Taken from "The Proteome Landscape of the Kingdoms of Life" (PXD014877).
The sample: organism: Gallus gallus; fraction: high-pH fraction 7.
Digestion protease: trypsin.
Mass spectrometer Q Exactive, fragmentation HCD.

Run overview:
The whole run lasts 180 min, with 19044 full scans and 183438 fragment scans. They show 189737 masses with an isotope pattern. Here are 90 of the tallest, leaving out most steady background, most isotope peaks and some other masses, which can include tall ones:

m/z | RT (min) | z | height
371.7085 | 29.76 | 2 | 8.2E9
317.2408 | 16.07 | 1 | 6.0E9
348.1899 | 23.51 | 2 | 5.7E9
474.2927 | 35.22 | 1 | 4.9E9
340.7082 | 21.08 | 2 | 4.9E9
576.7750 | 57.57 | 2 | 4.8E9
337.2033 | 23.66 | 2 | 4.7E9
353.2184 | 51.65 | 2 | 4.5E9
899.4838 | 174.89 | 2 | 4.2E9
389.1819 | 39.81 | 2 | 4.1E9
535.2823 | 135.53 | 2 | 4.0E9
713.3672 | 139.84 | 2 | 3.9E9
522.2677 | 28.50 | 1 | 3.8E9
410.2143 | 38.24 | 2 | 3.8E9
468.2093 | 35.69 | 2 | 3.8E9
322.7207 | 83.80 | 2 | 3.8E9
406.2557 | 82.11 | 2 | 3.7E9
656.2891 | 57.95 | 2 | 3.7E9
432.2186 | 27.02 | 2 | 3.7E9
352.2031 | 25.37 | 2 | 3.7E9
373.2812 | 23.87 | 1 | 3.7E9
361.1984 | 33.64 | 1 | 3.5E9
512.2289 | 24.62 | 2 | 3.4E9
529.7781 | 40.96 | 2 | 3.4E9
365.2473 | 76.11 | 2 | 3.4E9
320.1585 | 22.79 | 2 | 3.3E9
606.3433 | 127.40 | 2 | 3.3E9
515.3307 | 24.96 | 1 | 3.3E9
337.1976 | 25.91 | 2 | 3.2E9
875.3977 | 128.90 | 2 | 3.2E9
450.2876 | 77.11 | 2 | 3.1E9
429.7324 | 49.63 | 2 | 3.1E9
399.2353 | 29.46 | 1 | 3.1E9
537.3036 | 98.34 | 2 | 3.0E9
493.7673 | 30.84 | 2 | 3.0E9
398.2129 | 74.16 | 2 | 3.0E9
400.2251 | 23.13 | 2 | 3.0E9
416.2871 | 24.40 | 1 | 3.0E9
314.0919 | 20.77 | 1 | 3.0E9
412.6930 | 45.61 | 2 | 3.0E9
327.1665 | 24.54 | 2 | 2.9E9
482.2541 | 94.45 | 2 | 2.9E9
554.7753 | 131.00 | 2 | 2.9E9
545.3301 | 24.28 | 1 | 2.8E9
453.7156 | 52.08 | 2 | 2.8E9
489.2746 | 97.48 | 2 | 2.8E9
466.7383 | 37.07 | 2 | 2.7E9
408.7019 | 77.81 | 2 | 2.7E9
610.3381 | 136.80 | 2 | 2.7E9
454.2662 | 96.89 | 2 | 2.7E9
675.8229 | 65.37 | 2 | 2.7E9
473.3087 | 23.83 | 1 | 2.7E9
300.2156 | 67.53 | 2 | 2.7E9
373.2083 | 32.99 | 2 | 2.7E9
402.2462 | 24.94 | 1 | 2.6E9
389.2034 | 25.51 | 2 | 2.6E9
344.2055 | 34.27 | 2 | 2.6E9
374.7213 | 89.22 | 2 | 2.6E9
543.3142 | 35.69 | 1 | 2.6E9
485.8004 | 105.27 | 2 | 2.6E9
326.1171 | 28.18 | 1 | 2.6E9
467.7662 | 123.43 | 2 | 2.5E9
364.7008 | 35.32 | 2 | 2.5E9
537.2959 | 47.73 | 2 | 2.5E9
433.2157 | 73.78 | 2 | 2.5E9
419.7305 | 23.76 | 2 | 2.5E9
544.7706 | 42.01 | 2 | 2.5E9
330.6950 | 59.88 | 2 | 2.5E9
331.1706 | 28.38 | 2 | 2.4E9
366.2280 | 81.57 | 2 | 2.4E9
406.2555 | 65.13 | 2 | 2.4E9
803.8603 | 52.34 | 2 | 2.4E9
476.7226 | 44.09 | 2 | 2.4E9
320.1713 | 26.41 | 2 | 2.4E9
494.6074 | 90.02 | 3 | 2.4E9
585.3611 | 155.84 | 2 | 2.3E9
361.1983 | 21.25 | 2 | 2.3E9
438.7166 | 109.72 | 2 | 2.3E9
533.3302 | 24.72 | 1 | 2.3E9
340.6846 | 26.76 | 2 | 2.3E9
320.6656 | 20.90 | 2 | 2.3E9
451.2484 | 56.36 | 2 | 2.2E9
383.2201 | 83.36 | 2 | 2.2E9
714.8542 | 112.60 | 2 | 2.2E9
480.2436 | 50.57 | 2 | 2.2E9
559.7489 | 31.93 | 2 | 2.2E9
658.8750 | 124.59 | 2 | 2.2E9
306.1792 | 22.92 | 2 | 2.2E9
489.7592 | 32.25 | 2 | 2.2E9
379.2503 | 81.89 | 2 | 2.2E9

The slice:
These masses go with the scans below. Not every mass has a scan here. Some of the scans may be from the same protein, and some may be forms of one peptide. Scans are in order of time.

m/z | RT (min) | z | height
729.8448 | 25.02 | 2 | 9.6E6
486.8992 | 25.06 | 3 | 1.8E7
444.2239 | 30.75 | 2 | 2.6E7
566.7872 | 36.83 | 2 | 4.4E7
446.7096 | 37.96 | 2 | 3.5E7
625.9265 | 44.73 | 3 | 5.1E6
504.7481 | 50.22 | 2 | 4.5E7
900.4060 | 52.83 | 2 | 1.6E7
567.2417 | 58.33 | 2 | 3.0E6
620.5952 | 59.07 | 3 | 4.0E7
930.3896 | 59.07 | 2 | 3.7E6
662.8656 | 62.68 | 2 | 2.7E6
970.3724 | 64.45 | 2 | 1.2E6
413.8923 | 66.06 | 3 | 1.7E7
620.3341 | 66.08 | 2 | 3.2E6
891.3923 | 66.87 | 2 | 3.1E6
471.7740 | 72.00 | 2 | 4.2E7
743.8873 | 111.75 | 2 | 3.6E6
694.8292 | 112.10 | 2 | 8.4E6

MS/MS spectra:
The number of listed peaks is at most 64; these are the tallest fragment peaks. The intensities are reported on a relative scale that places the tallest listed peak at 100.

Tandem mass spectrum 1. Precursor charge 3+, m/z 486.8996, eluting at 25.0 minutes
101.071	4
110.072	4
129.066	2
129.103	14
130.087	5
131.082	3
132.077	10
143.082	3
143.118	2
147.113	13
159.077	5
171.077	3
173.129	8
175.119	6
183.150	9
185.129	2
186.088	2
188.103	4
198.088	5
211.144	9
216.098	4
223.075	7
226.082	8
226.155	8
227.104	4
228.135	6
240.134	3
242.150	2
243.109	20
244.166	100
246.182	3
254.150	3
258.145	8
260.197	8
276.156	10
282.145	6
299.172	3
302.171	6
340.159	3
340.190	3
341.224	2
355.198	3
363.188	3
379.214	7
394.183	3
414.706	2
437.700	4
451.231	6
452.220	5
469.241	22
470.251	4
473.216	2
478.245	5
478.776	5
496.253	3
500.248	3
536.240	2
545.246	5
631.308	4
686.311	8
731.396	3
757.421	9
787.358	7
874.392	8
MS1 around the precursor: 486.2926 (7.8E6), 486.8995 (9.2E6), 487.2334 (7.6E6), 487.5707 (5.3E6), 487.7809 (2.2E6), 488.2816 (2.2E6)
Fragment annotation: y1 +K at 147.113, y2 +E at 276.156, y3 +S at 363.188, y4 +H at 500.248, y6 +GE at 686.311, y7 +T at 787.358, y7++ at 394.183, y8 +S at 874.392, y8++ at 437.700, y9++ +A at 473.216, y11++ +GS at 545.246, b2 +QG at 186.088, b3 +L at 299.172, y1-H2O at 129.103, y1-NH3 at 130.087, y2-H2O at 258.145, y11-H2O++ at 536.240, b3-NH3 at 282.145, b6-H2O at 496.253, a1 at 101.071, internal-AGS-H2O at 198.088, internal-AGS at 216.098, internal-GLA at 242.150, immonium H at 110.072
Candidate peptides:
  QGLAGSASTGEHSEK (0.99)

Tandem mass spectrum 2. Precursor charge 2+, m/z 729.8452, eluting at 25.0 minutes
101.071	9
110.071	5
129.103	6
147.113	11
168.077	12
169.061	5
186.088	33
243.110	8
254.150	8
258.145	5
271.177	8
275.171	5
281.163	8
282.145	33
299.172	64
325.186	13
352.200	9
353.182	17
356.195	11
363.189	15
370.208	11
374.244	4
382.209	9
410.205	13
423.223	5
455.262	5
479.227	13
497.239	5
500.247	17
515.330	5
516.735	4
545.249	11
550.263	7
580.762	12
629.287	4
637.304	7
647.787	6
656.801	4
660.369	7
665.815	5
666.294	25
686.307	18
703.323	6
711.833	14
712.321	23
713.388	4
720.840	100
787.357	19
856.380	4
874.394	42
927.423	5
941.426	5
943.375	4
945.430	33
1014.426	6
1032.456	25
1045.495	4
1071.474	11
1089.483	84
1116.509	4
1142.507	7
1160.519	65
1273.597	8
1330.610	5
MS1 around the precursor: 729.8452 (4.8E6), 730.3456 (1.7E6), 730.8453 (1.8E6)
The same neutral mass as scan 1, at another charge and at about the same time. Shared peaks include scan 1's b3, y1, y3, y4, y6, y7, y8 and y11++.
Fragment annotation: y1 +K at 147.113, y3 +SE at 363.189, y4 +H at 500.247, y5 +E at 629.287, y6 +G at 686.307, y7 +T at 787.357, y8 +S at 874.394, y9 +A at 945.430, y10 +S at 1032.456, y10++ at 516.735, y11 +G at 1089.483, y11++ at 545.249, y12 +A at 1160.519, y12++ at 580.762, y13 +L at 1273.597, y13++ at 637.304, y14 +G at 1330.610, y14++ at 665.815, b2 +QG at 186.088, b3 +L at 299.172, b4 +A at 370.208, b14++ at 656.801, y1-H2O at 129.103, y2-H2O at 258.145, y8-H2O at 856.380, y9-H2O at 927.423, y11-H2O at 1071.474, y12-H2O at 1142.507, b2-H2O at 168.077, b2-NH3 at 169.061, b3-H2O at 281.163, b3-NH3 at 282.145, b4-H2O at 352.200, b4-NH3 at 353.182, b5-NH3 at 410.205, b6-NH3 at 497.239, b11-H2O at 941.426, b14-H2O++ at 647.787, a1 at 101.071, a3 at 271.177, prec-H2O++ at 720.840, immonium H at 110.071
Candidate peptides:
  QGLAGSASTGEHSEK (0.99)

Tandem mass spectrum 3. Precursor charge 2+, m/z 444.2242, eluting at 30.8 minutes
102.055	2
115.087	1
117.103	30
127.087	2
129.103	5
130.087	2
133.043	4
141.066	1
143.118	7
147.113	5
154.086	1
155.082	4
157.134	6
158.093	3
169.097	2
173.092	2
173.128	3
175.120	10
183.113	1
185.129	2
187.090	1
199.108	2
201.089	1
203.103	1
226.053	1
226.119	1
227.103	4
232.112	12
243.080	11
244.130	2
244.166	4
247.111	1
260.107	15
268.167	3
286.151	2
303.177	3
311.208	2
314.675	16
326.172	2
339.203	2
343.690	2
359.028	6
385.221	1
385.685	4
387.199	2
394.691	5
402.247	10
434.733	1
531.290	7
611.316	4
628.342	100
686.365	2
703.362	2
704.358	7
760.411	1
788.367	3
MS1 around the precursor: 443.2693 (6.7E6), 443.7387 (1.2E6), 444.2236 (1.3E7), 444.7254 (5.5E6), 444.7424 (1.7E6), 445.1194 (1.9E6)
Fragment annotation: y1 +R at 175.120, y2 +Q at 303.177, y3 +V at 402.247, y4 +E at 531.290, y5 +P at 628.342, y5++ at 314.675, y6 +C[Carbamidomethyl] at 788.367, y6++ at 394.691, b2 +VC[Carbamidomethyl] at 260.107, y1-NH3 at 158.093, y2-NH3 at 286.151, y3-NH3 at 385.221, y5-NH3 at 611.316, y6-H2O++ at 385.685, a2 at 232.112, internal-PE-CO at 199.108, internal-PE at 227.103, internal-PEV at 326.172, immonium E at 102.055, immonium C(cam) at 133.043
Candidate peptides:
  VC[Carbamidomethyl]PEVQR (0.99)

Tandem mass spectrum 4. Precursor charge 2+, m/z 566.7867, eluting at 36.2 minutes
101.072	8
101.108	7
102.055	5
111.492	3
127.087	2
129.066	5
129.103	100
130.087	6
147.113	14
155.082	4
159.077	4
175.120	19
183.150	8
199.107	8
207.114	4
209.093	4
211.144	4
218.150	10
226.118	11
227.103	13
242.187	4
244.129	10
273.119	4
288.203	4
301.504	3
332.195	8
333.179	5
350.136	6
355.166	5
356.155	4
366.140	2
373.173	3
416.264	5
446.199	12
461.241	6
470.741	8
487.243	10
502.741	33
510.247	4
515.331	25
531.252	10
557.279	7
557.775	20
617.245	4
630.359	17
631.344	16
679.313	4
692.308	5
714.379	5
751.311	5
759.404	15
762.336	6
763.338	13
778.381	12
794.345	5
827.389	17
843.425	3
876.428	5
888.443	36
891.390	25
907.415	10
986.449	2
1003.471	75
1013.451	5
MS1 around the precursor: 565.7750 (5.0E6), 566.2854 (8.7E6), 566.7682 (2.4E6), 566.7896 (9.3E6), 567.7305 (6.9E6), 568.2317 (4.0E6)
Fragment annotation: y1 +R at 175.120, y2 +I at 288.203, y3 +Q at 416.264, y4 +V at 515.331, y5 +D at 630.359, y6 +E at 759.404, y7 +E at 888.443, y8 +D at 1003.471, b2 +KD at 244.129, b3 +E at 373.173, b5 +ED at 617.245, y8-NH3 at 986.449, b2-H2O at 226.118, b2-NH3 at 227.103, b3-H2O at 355.166, a1 at 101.108, prec-H2O++ at 557.279, prec-NH3++ at 557.775, immonium Q at 101.072, immonium E at 102.055
Candidate peptides:
  KDEEDVQIR via the M+1 peak (0.99)

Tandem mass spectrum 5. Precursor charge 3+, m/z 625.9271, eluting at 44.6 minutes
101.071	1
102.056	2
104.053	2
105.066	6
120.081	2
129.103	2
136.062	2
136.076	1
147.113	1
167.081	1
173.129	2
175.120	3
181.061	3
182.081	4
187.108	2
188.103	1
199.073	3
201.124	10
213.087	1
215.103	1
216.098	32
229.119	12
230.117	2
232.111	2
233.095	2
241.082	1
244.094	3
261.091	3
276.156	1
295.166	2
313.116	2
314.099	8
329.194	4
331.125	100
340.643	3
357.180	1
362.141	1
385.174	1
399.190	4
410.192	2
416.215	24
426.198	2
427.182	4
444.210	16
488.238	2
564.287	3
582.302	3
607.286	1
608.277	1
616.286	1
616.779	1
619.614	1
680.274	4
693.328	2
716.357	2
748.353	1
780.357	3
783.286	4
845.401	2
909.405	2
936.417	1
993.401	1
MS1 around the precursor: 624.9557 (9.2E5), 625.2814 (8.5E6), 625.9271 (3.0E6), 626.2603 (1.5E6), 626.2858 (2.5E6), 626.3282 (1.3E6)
Fragment annotation: y1 +R at 175.120, y4 +LM[Oxidation]E at 564.287, y5 +E at 693.328, y6 +S at 780.357, y7 +E at 909.405, b7 at 783.286, y6-CH4SO at 716.357, y7-CH4SO at 845.401, a1 at 102.056, immonium M at 104.053
Candidate peptides:
  EAHSDENPSESELM[Oxidation]ER (0.90)

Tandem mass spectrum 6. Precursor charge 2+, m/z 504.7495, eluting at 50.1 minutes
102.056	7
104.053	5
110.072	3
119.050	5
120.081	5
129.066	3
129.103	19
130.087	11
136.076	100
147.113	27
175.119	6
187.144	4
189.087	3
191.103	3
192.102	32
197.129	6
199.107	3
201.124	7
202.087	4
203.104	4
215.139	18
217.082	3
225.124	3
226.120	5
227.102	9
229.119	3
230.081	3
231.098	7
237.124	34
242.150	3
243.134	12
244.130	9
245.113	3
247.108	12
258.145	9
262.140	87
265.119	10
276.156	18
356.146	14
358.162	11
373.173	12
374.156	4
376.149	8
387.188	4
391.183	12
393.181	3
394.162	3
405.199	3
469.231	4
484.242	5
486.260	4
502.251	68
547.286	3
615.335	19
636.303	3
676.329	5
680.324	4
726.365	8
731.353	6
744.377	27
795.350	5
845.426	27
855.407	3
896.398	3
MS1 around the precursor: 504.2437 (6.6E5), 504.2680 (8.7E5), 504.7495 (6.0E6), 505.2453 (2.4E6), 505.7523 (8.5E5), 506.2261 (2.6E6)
Fragment annotation: y1 +K at 147.113, y2 +E at 276.156, y3 +E at 405.199, y4 +P at 502.251, y5 +L at 615.335, y6 +E at 744.377, y7 +T at 845.426, b2 +YT at 265.119, b3 +E at 394.162, y1-H2O at 129.103, y1-NH3 at 130.087, y2-H2O at 258.145, y3-H2O at 387.188, y4-H2O at 484.242, y6-H2O at 726.365, b2-H2O at 247.108, b3-H2O at 376.149, a2 at 237.124, internal-PE-CO at 199.107, internal-TE-CO at 203.104, internal-EL-CO at 215.139, internal-EL-H2O at 225.124, internal-PE at 227.102, internal-TE at 231.098, internal-EL at 243.134, internal-PEE at 356.146, internal-ELPE at 469.231, immonium E at 102.056, immonium Y at 136.076
Candidate peptides:
  YTELPEEK (0.99)

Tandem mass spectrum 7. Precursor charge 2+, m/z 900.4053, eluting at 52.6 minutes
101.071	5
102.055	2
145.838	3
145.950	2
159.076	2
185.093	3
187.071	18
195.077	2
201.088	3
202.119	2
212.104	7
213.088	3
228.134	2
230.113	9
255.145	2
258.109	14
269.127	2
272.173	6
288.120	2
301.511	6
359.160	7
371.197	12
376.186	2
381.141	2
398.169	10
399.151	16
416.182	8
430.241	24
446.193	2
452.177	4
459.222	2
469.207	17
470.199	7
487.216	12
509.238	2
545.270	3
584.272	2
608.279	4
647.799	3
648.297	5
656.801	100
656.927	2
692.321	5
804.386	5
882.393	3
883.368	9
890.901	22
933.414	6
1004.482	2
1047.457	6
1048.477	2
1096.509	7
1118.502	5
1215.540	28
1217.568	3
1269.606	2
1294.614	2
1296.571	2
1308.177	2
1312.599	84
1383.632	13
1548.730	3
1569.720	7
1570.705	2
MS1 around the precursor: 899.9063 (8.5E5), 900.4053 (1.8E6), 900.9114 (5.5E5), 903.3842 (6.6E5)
Fragment annotation: y2 +PR at 272.173, y4 +GT at 430.241, y5 +D at 545.270, y8 +EC[Carbamidomethyl]V at 933.414, y9 +N at 1047.457, y10 +A at 1118.502, y11 +P at 1215.540, y11++ at 608.279, y12 +P at 1312.599, y12++ at 656.801, y13 +A at 1383.632, y13++ at 692.321, y15 +GE at 1569.720, b2 +QT at 230.113, b4 +GE at 416.182, b5 +A at 487.216, b6 +P at 584.272, y2-NH3 at 255.145, y12-H2O++ at 647.799, y12-NH3++ at 648.297, b2-H2O at 212.104, b2-NH3 at 213.088, b3-H2O at 269.127, b4-H2O at 398.169, b4-NH3 at 399.151, b5-H2O at 469.207, a1 at 101.071, a2 at 202.119, a5 at 459.222, prec-H2O++ at 890.901, internal-TG at 159.076, internal-GE at 187.071, internal-EA at 201.088, internal-GEA at 258.109, internal-TGE at 288.120, internal-TGEA at 359.160, internal-PPANE at 509.238, immonium E at 102.055
Candidate peptides:
  QTGEAPPANEC[Carbamidomethyl]VDGTPR via the M+1 peak (0.99)

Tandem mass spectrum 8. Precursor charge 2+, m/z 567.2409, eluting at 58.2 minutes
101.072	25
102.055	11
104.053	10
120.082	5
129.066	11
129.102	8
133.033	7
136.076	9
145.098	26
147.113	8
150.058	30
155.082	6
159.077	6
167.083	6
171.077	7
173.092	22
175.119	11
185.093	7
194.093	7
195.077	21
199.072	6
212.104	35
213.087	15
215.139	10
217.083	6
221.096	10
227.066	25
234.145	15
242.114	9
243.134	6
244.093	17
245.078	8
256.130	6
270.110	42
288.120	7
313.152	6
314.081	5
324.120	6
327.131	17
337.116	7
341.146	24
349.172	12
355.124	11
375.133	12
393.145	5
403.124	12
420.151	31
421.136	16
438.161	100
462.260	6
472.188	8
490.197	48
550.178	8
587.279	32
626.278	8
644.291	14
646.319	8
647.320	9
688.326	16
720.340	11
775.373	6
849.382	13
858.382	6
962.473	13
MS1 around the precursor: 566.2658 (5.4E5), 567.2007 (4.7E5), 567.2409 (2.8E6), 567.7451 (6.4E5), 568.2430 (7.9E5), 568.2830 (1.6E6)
Fragment annotation: y1 +M at 150.058, y2 +A at 221.096, y4 +GD at 393.145, y5 +P at 490.197, b7 at 644.291, y4-H2O at 375.133, y5-H2O at 472.188, b2-H2O at 171.077, b3-H2O at 242.114, b7-H2O at 626.278, immonium E at 102.055, immonium M at 104.053
Candidate peptides:
  TSAESPAPGDAM (0.80)

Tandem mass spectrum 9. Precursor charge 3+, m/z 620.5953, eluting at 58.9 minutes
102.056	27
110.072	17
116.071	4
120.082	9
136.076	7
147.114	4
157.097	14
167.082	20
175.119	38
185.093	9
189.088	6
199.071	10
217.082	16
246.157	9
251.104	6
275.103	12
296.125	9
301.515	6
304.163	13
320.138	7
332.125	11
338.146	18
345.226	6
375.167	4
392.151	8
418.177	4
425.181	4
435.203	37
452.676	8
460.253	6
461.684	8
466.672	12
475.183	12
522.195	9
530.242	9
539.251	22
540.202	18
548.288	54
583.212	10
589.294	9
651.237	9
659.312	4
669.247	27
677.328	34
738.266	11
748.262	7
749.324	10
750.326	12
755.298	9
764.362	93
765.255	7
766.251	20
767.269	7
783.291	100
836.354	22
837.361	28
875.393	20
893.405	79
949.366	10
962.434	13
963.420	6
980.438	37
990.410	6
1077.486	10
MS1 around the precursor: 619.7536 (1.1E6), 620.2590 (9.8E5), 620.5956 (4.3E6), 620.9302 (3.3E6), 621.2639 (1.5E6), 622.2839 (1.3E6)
Against scan 5, the neutral mass is about 16.00 Da lighter. The peaks in common include scan 5's b7 and y1. Moved by the same mass: scan 5's y4 to 548.288, y5 to 677.328, y6 to 764.362, y7 to 893.405.
Fragment annotation: y1 +R at 175.119, y2 +E at 304.163, y3 +M at 435.203, y4 +L at 548.288, y5 +E at 677.328, y6 +S at 764.362, y7 +E at 893.405, y8 +S at 980.438, y9 +P at 1077.486, y9++ at 539.251, b3 +EAH at 338.146, b4 +S at 425.181, b5 +D at 540.202, b6 +E at 669.247, b7 +N at 783.291, b7++ at 392.151, y3-NH3 at 418.177, y5-H2O at 659.312, y7-H2O at 875.393, y8-H2O at 962.434, y8-NH3 at 963.420, y9-H2O++ at 530.242, b3-H2O at 320.138, b5-H2O at 522.195, b6-H2O at 651.237, b9-H2O at 949.366, b9-H2O++ at 475.183, a1 at 102.056, a7 at 755.298, internal-PS-CO at 157.097, internal-PS-H2O at 167.082, internal-PS at 185.093, internal-SE-CO at 189.088, internal-SE-H2O at 199.071, internal-SE at 217.082, immonium H at 110.072
Candidate peptides:
  EAHSDENPSESELMER (0.99)

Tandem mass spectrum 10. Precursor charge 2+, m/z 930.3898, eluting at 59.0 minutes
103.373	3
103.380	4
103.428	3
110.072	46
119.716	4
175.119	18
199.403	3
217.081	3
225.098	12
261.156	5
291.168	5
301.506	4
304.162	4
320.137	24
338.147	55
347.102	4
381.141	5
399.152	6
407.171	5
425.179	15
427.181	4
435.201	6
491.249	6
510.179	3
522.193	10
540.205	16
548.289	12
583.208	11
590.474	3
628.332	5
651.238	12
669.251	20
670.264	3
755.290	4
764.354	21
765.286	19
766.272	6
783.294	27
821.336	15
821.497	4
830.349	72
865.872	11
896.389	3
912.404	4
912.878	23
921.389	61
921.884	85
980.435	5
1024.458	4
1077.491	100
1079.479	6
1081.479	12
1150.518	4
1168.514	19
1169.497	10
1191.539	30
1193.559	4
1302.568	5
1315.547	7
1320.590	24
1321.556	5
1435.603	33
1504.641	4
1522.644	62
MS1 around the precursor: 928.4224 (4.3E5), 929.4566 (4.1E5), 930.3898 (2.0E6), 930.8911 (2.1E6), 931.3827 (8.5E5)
Same neutral mass as scan 9, at another charge and at about the same time. Recurring here: scan 9's b7, y1, y2, y3, y4, y6, y8 and y9.
Fragment annotation: y1 +R at 175.119, y2 +E at 304.162, y3 +M at 435.201, y4 +L at 548.289, y6 +SE at 764.354, y8 +SE at 980.435, y9 +P at 1077.491, y10 +N at 1191.539, y11 +E at 1320.590, y12 +D at 1435.603, y13 +S at 1522.644, y14++ +H at 830.349, y15++ +A at 865.872, b3 +EAH at 338.147, b4 +S at 425.179, b5 +D at 540.205, b6 +E at 669.251, b7 +N at 783.294, y11-H2O at 1302.568, y13-H2O at 1504.641, y14-H2O++ at 821.336, b3-H2O at 320.137, b4-H2O at 407.171, b5-H2O at 522.193, b6-H2O at 651.238, b7-H2O at 765.286, b7-NH3 at 766.272, prec-H2O++ at 921.389, prec-NH3++ at 921.884, internal-SE at 217.081, internal-HS at 225.098, immonium H at 110.072
Candidate peptides:
  EAHSDENPSESELMER (0.99)

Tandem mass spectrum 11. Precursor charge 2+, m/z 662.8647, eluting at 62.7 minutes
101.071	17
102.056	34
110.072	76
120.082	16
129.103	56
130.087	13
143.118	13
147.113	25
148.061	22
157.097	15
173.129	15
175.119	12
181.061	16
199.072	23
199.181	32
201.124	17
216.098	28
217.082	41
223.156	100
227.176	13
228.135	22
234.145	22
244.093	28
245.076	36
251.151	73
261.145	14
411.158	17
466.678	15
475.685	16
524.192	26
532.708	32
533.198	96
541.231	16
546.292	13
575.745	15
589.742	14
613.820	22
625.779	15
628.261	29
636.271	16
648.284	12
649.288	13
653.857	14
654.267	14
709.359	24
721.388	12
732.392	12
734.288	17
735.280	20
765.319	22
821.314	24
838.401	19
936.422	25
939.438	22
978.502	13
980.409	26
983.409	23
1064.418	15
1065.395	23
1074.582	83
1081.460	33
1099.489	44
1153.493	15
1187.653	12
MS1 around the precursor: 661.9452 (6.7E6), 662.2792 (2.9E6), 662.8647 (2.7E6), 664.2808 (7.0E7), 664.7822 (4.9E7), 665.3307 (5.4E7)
Fragment annotation: y1 +K at 147.113, y2 +S at 234.145, y6 at 732.392, y9 +TQL at 1074.582, b2 +HI at 251.151, b8 at 978.502, b9++ +L at 546.292, y1-H2O at 129.103, y1-NH3 at 130.087, a2 at 223.156, prec-H2O++ at 653.857, immonium Q at 101.071, immonium E at 102.056, immonium H at 110.072
Candidate peptides:
  HITQLQEQLSK (0.99)

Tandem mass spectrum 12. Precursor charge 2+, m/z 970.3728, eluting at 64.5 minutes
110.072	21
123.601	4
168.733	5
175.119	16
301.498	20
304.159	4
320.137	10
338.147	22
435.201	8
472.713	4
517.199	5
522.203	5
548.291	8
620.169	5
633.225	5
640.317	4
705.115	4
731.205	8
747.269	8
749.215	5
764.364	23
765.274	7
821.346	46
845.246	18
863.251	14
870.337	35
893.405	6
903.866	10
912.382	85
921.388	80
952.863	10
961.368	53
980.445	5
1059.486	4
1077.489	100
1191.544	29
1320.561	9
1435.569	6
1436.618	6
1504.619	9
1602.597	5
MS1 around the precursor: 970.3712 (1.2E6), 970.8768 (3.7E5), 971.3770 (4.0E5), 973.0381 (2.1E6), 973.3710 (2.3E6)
Relative to scan 10, this peptide measures about 79.97 Da heavier. Recurring here: scan 10's y1, y2, y3, y4, y6, y8, y9 and y10. Moved by the same mass, divided by the ion's charge: scan 10's b5 to 620.169, b6 to 749.215, b7 to 863.251, y13 to 1602.597, y14++ to 870.337.
Fragment annotation: y1 +R at 175.119, y2 +E at 304.159, y3 +M at 435.201, y4 +L at 548.291, y6 +SE at 764.364, y7 +E at 893.405, y8 +S at 980.445, y9 +P at 1077.489, y10 +N at 1191.544, y11 +E at 1320.561, y13 +S[Phospho]D at 1602.597, y14++ +H at 870.337, b3 +EAH at 338.147, b5 +S[Phospho]D at 620.169, b6 +E at 749.215, b7 +N at 863.251, y9-H2O at 1059.486, y13-H3PO4 at 1504.619, y14-H3PO4++ at 821.346, b3-H2O at 320.137, b5-H3PO4 at 522.203, b6-H2O at 731.205, b7-H3PO4 at 765.274, b7-H2O at 845.246, prec-H3PO4++ at 921.388, prec-H2O++ at 961.368, immonium H at 110.072
Candidate peptides:
  EAHS[Phospho]DENPSESELMER (0.99)

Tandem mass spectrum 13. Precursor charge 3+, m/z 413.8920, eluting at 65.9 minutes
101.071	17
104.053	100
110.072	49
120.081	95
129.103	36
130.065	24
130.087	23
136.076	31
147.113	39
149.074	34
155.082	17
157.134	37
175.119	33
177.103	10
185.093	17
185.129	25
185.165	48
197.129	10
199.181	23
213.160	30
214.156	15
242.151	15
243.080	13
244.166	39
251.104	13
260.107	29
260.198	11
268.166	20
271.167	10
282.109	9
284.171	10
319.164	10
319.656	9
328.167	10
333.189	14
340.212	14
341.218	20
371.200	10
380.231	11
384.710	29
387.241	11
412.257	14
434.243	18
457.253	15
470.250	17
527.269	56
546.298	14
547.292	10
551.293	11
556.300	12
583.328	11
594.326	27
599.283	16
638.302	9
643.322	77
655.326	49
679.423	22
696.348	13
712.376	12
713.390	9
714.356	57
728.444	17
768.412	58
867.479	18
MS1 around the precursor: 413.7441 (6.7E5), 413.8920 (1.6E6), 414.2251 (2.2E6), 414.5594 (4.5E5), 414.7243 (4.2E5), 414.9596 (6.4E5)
Fragment annotation: y1 +R at 175.119, y3 +GT at 333.189, y4 +H at 470.250, y5 +G at 527.269, y6 +Q at 655.326, y6++ at 328.167, y7 +L at 768.412, y7++ at 384.710, y8 +V at 867.479, y8++ at 434.243, b2 +MQ at 260.107, y6-NH3 at 638.302, y6-H2O++ at 319.164, y6-NH3++ at 319.656, y10-NH3++ at 546.298, b2-NH3 at 243.080, internal-QIV at 341.218, immonium Q at 101.071, immonium M at 104.053, immonium H at 110.072
Candidate peptides:
  MQIVLQGHGTR (0.99)

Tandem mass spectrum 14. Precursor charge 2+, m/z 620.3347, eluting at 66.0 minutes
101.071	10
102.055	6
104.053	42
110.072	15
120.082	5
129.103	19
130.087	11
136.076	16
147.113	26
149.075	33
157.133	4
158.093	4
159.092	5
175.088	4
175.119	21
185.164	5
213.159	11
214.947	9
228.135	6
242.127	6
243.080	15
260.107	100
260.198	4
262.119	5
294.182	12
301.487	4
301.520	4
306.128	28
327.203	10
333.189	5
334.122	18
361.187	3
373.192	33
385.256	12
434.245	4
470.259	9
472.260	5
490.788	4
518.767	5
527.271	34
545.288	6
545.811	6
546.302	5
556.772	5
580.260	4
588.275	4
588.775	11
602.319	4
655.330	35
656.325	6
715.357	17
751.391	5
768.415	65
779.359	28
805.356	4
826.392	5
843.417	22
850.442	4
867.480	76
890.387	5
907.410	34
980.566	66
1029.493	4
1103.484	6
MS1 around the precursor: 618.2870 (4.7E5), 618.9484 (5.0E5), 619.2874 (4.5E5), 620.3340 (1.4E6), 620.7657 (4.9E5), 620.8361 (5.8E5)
The same neutral mass as scan 13, in a different charge state and at about the same time. Recurring here: scan 13's b2, y1, y3, y5, y6, y7, y8 and y8++.
Fragment annotation: y1 +R at 175.119, y3 +GT at 333.189, y5 +GH at 527.271, y6 +Q at 655.330, y7 +L at 768.415, y8 +V at 867.480, y8++ at 434.245, y9 +I at 980.566, y9++ at 490.788, b2 +MQ at 260.107, b3 +I at 373.192, b4 +V at 472.260, y1-NH3 at 158.093, y7-NH3 at 751.391, y10-H2O++ at 545.811, y10-NH3++ at 546.302, b2-NH3 at 243.080, internal-IV-CO at 185.164, internal-IV at 213.159, immonium Q at 101.071, immonium M at 104.053, immonium H at 110.072
Candidate peptides:
  MQIVLQGHGTR (0.99)

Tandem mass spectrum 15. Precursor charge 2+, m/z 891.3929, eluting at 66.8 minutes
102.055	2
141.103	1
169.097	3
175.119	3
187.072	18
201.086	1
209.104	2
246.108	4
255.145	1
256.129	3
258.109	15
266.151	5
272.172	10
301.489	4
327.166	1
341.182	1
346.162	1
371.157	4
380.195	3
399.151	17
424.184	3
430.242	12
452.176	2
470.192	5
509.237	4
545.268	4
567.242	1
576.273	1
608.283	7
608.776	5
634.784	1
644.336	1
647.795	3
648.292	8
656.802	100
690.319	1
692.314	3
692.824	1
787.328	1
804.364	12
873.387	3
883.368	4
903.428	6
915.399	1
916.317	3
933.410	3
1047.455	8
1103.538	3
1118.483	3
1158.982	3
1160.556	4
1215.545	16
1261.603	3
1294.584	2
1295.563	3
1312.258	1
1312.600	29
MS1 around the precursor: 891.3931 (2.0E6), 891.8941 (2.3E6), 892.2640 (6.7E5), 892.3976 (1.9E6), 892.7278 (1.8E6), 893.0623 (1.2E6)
Fragment annotation: y1 +R at 175.119, y2 +P at 272.172, y4 +GT at 430.242, y5 +D at 545.268, y6 +V at 644.336, y7 +C[Carbamidomethyl] at 804.364, y8 +E at 933.410, y9 +N at 1047.455, y10 +A at 1118.483, y11 +P at 1215.545, y12 +P at 1312.600, y12++ at 656.802, b4 at 399.151, b5 +A at 470.192, b6 +P at 567.242, y2-NH3 at 255.145, y8-H2O at 915.399, y12-H2O at 1294.584, y12-NH3 at 1295.563, y12-H2O++ at 647.795, y12-NH3++ at 648.292, b5-H2O at 452.176, a4 at 371.157, internal-AP-CO at 141.103, internal-AP at 169.097, internal-GE at 187.072, internal-EA at 201.086, internal-GTP at 256.129, internal-GEA at 258.109, internal-APP at 266.151, internal-PPAN at 380.195, internal-PPANE at 509.237, immonium E at 102.055
Candidate peptides:
  [Gln->pyro-Glu]-QTGEAPPANEC[Carbamidomethyl]VDGTPR (0.99)

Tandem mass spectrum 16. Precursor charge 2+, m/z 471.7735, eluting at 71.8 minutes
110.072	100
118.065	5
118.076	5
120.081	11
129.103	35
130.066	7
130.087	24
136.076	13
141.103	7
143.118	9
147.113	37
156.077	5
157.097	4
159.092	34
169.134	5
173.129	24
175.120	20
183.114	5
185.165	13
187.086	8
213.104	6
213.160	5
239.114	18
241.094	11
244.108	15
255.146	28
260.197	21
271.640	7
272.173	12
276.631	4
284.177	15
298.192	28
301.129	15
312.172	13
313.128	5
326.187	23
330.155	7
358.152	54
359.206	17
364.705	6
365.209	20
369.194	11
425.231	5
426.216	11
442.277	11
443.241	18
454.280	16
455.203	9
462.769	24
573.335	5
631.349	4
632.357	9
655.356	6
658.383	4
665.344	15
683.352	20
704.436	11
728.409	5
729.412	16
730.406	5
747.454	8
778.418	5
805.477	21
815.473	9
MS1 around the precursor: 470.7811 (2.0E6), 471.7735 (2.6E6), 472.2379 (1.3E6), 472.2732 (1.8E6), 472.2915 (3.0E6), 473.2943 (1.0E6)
Fragment annotation: y1 +K at 147.113, y2 +I at 260.197, y6 at 704.436, y7 +T at 805.477, b2 +HT at 239.114, b6 at 683.352, y1-H2O at 129.103, y1-NH3 at 130.087, b4-H2O at 455.203, b5-H2O++ at 276.631, b6-H2O at 665.344, b7-H2O at 778.418, a6 at 655.356, prec-H2O++ at 462.769, immonium H at 110.072, immonium F at 120.081
Candidate peptides:
  HTFSPIIK (0.95)

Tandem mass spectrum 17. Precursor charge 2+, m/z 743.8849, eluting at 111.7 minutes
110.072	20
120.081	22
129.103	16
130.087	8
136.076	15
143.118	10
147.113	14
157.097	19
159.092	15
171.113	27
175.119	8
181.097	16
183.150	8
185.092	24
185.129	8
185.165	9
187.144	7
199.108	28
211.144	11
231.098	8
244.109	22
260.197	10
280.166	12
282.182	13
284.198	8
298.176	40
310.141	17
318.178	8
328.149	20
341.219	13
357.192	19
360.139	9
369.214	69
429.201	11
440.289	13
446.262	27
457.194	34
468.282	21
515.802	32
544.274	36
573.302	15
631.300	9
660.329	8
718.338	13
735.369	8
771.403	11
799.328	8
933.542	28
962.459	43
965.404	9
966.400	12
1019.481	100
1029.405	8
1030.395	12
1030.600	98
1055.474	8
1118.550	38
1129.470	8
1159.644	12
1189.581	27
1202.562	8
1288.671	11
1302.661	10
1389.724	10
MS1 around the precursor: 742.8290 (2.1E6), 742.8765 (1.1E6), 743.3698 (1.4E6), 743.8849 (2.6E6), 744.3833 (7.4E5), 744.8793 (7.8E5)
Fragment annotation: y1 +K at 147.113, y3 +GN at 318.178, y5 +PE at 544.274, y6 +S at 631.300, y7 +S at 718.338, y9 +PF at 962.459, y10 +G at 1019.481, y11 +V at 1118.550, y12 +A at 1189.581, y13 +L at 1302.661, b2 +SP at 185.092, b3 +L at 298.176, b4 +A at 369.214, b5 +V at 468.282, y1-H2O at 129.103, y1-NH3 at 130.087, b3-H2O at 280.166, a2 at 157.097, a4 at 341.219, a5 at 440.289, prec-NH3++ at 735.369, internal-AV-CO at 143.118, internal-AV at 171.113, internal-PL-CO at 183.150, internal-LA at 185.129, internal-PL at 211.144, internal-PLA at 282.182, internal-LAV at 284.198, immonium F at 120.081
Candidate peptides:
  SPLAVGPFSSPEGNK (0.90)

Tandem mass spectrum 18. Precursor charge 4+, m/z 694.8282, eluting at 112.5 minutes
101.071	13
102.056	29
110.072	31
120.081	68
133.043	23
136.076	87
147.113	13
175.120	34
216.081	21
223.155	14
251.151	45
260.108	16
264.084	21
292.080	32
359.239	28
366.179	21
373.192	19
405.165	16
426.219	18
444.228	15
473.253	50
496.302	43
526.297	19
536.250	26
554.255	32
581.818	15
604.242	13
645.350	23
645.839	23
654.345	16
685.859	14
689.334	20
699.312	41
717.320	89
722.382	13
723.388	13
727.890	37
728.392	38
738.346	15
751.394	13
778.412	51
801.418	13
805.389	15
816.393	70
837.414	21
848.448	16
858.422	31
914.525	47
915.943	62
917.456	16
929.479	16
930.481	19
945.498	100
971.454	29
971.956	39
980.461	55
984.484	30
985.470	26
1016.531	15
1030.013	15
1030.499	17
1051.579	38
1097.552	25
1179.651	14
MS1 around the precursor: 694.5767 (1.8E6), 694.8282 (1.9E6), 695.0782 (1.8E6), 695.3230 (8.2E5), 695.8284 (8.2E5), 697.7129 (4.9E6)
Fragment annotation: none
Candidate peptides: unidentified
A peptide near this m/z would explain some peaks: LHDSTYVEDC[Carbamidomethyl]TFQQHGTFIHALR, 4+, precursor 694.58. Ions: y1 at 175.120, b2 at 251.151, y3 at 359.239, b3 at 366.179, y4 at 496.302, b5 at 554.255, b6 at 717.320, b7 at 816.393, y8 at 914.525, y9 at 1051.579

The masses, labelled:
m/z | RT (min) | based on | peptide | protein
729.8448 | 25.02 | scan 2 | QGLAGSASTGEHSEK | ARHGEF12
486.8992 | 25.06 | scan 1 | QGLAGSASTGEHSEK | ARHGEF12
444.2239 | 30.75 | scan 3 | VC[Carbamidomethyl]PEVQR | ARHGEF12
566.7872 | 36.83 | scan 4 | KDEEDVQIR via the M+1 peak | ARHGEF12
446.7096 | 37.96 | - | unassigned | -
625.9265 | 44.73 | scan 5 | EAHSDENPSESELM[Oxidation]ER | ARHGEF12
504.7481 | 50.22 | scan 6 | YTELPEEK | ARHGEF12
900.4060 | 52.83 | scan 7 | QTGEAPPANEC[Carbamidomethyl]VDGTPR via the M+1 peak | ARHGEF12
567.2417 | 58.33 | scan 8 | TSAESPAPGDAM (uncertain) | ARHGEF12, if the peptide is right
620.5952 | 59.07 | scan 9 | EAHSDENPSESELMER | ARHGEF12
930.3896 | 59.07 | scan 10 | EAHSDENPSESELMER | ARHGEF12
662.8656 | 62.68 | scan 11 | HITQLQEQLSK | ARHGEF12
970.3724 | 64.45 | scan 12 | EAHS[Phospho]DENPSESELMER | ARHGEF12
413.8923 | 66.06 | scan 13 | MQIVLQGHGTR | ZNF143
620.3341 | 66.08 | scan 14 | MQIVLQGHGTR | ZNF143
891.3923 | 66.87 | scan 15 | [Gln->pyro-Glu]-QTGEAPPANEC[Carbamidomethyl]VDGTPR | ARHGEF12
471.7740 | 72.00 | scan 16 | HTFSPIIK | ARHGEF12
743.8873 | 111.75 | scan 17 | SPLAVGPFSSPEGNK | ARHGEF12
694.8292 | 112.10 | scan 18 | unassigned | -

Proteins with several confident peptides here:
- Scans 1, 2, 3, 4, 5, 6, 7, 9, 10, 11, 12, 15, 16 and 17: 9 peptides of Rho guanine nucleotide exchange factor 12 (ARHGEF12, A0A8V1A4M4). These scans cover residues 292-302, 516-522, 711-725, 733-749, 993-1000, 1117-1124, 1431-1455 and 1575-1589 of its 1590 residues. Scan 8 may belong here too.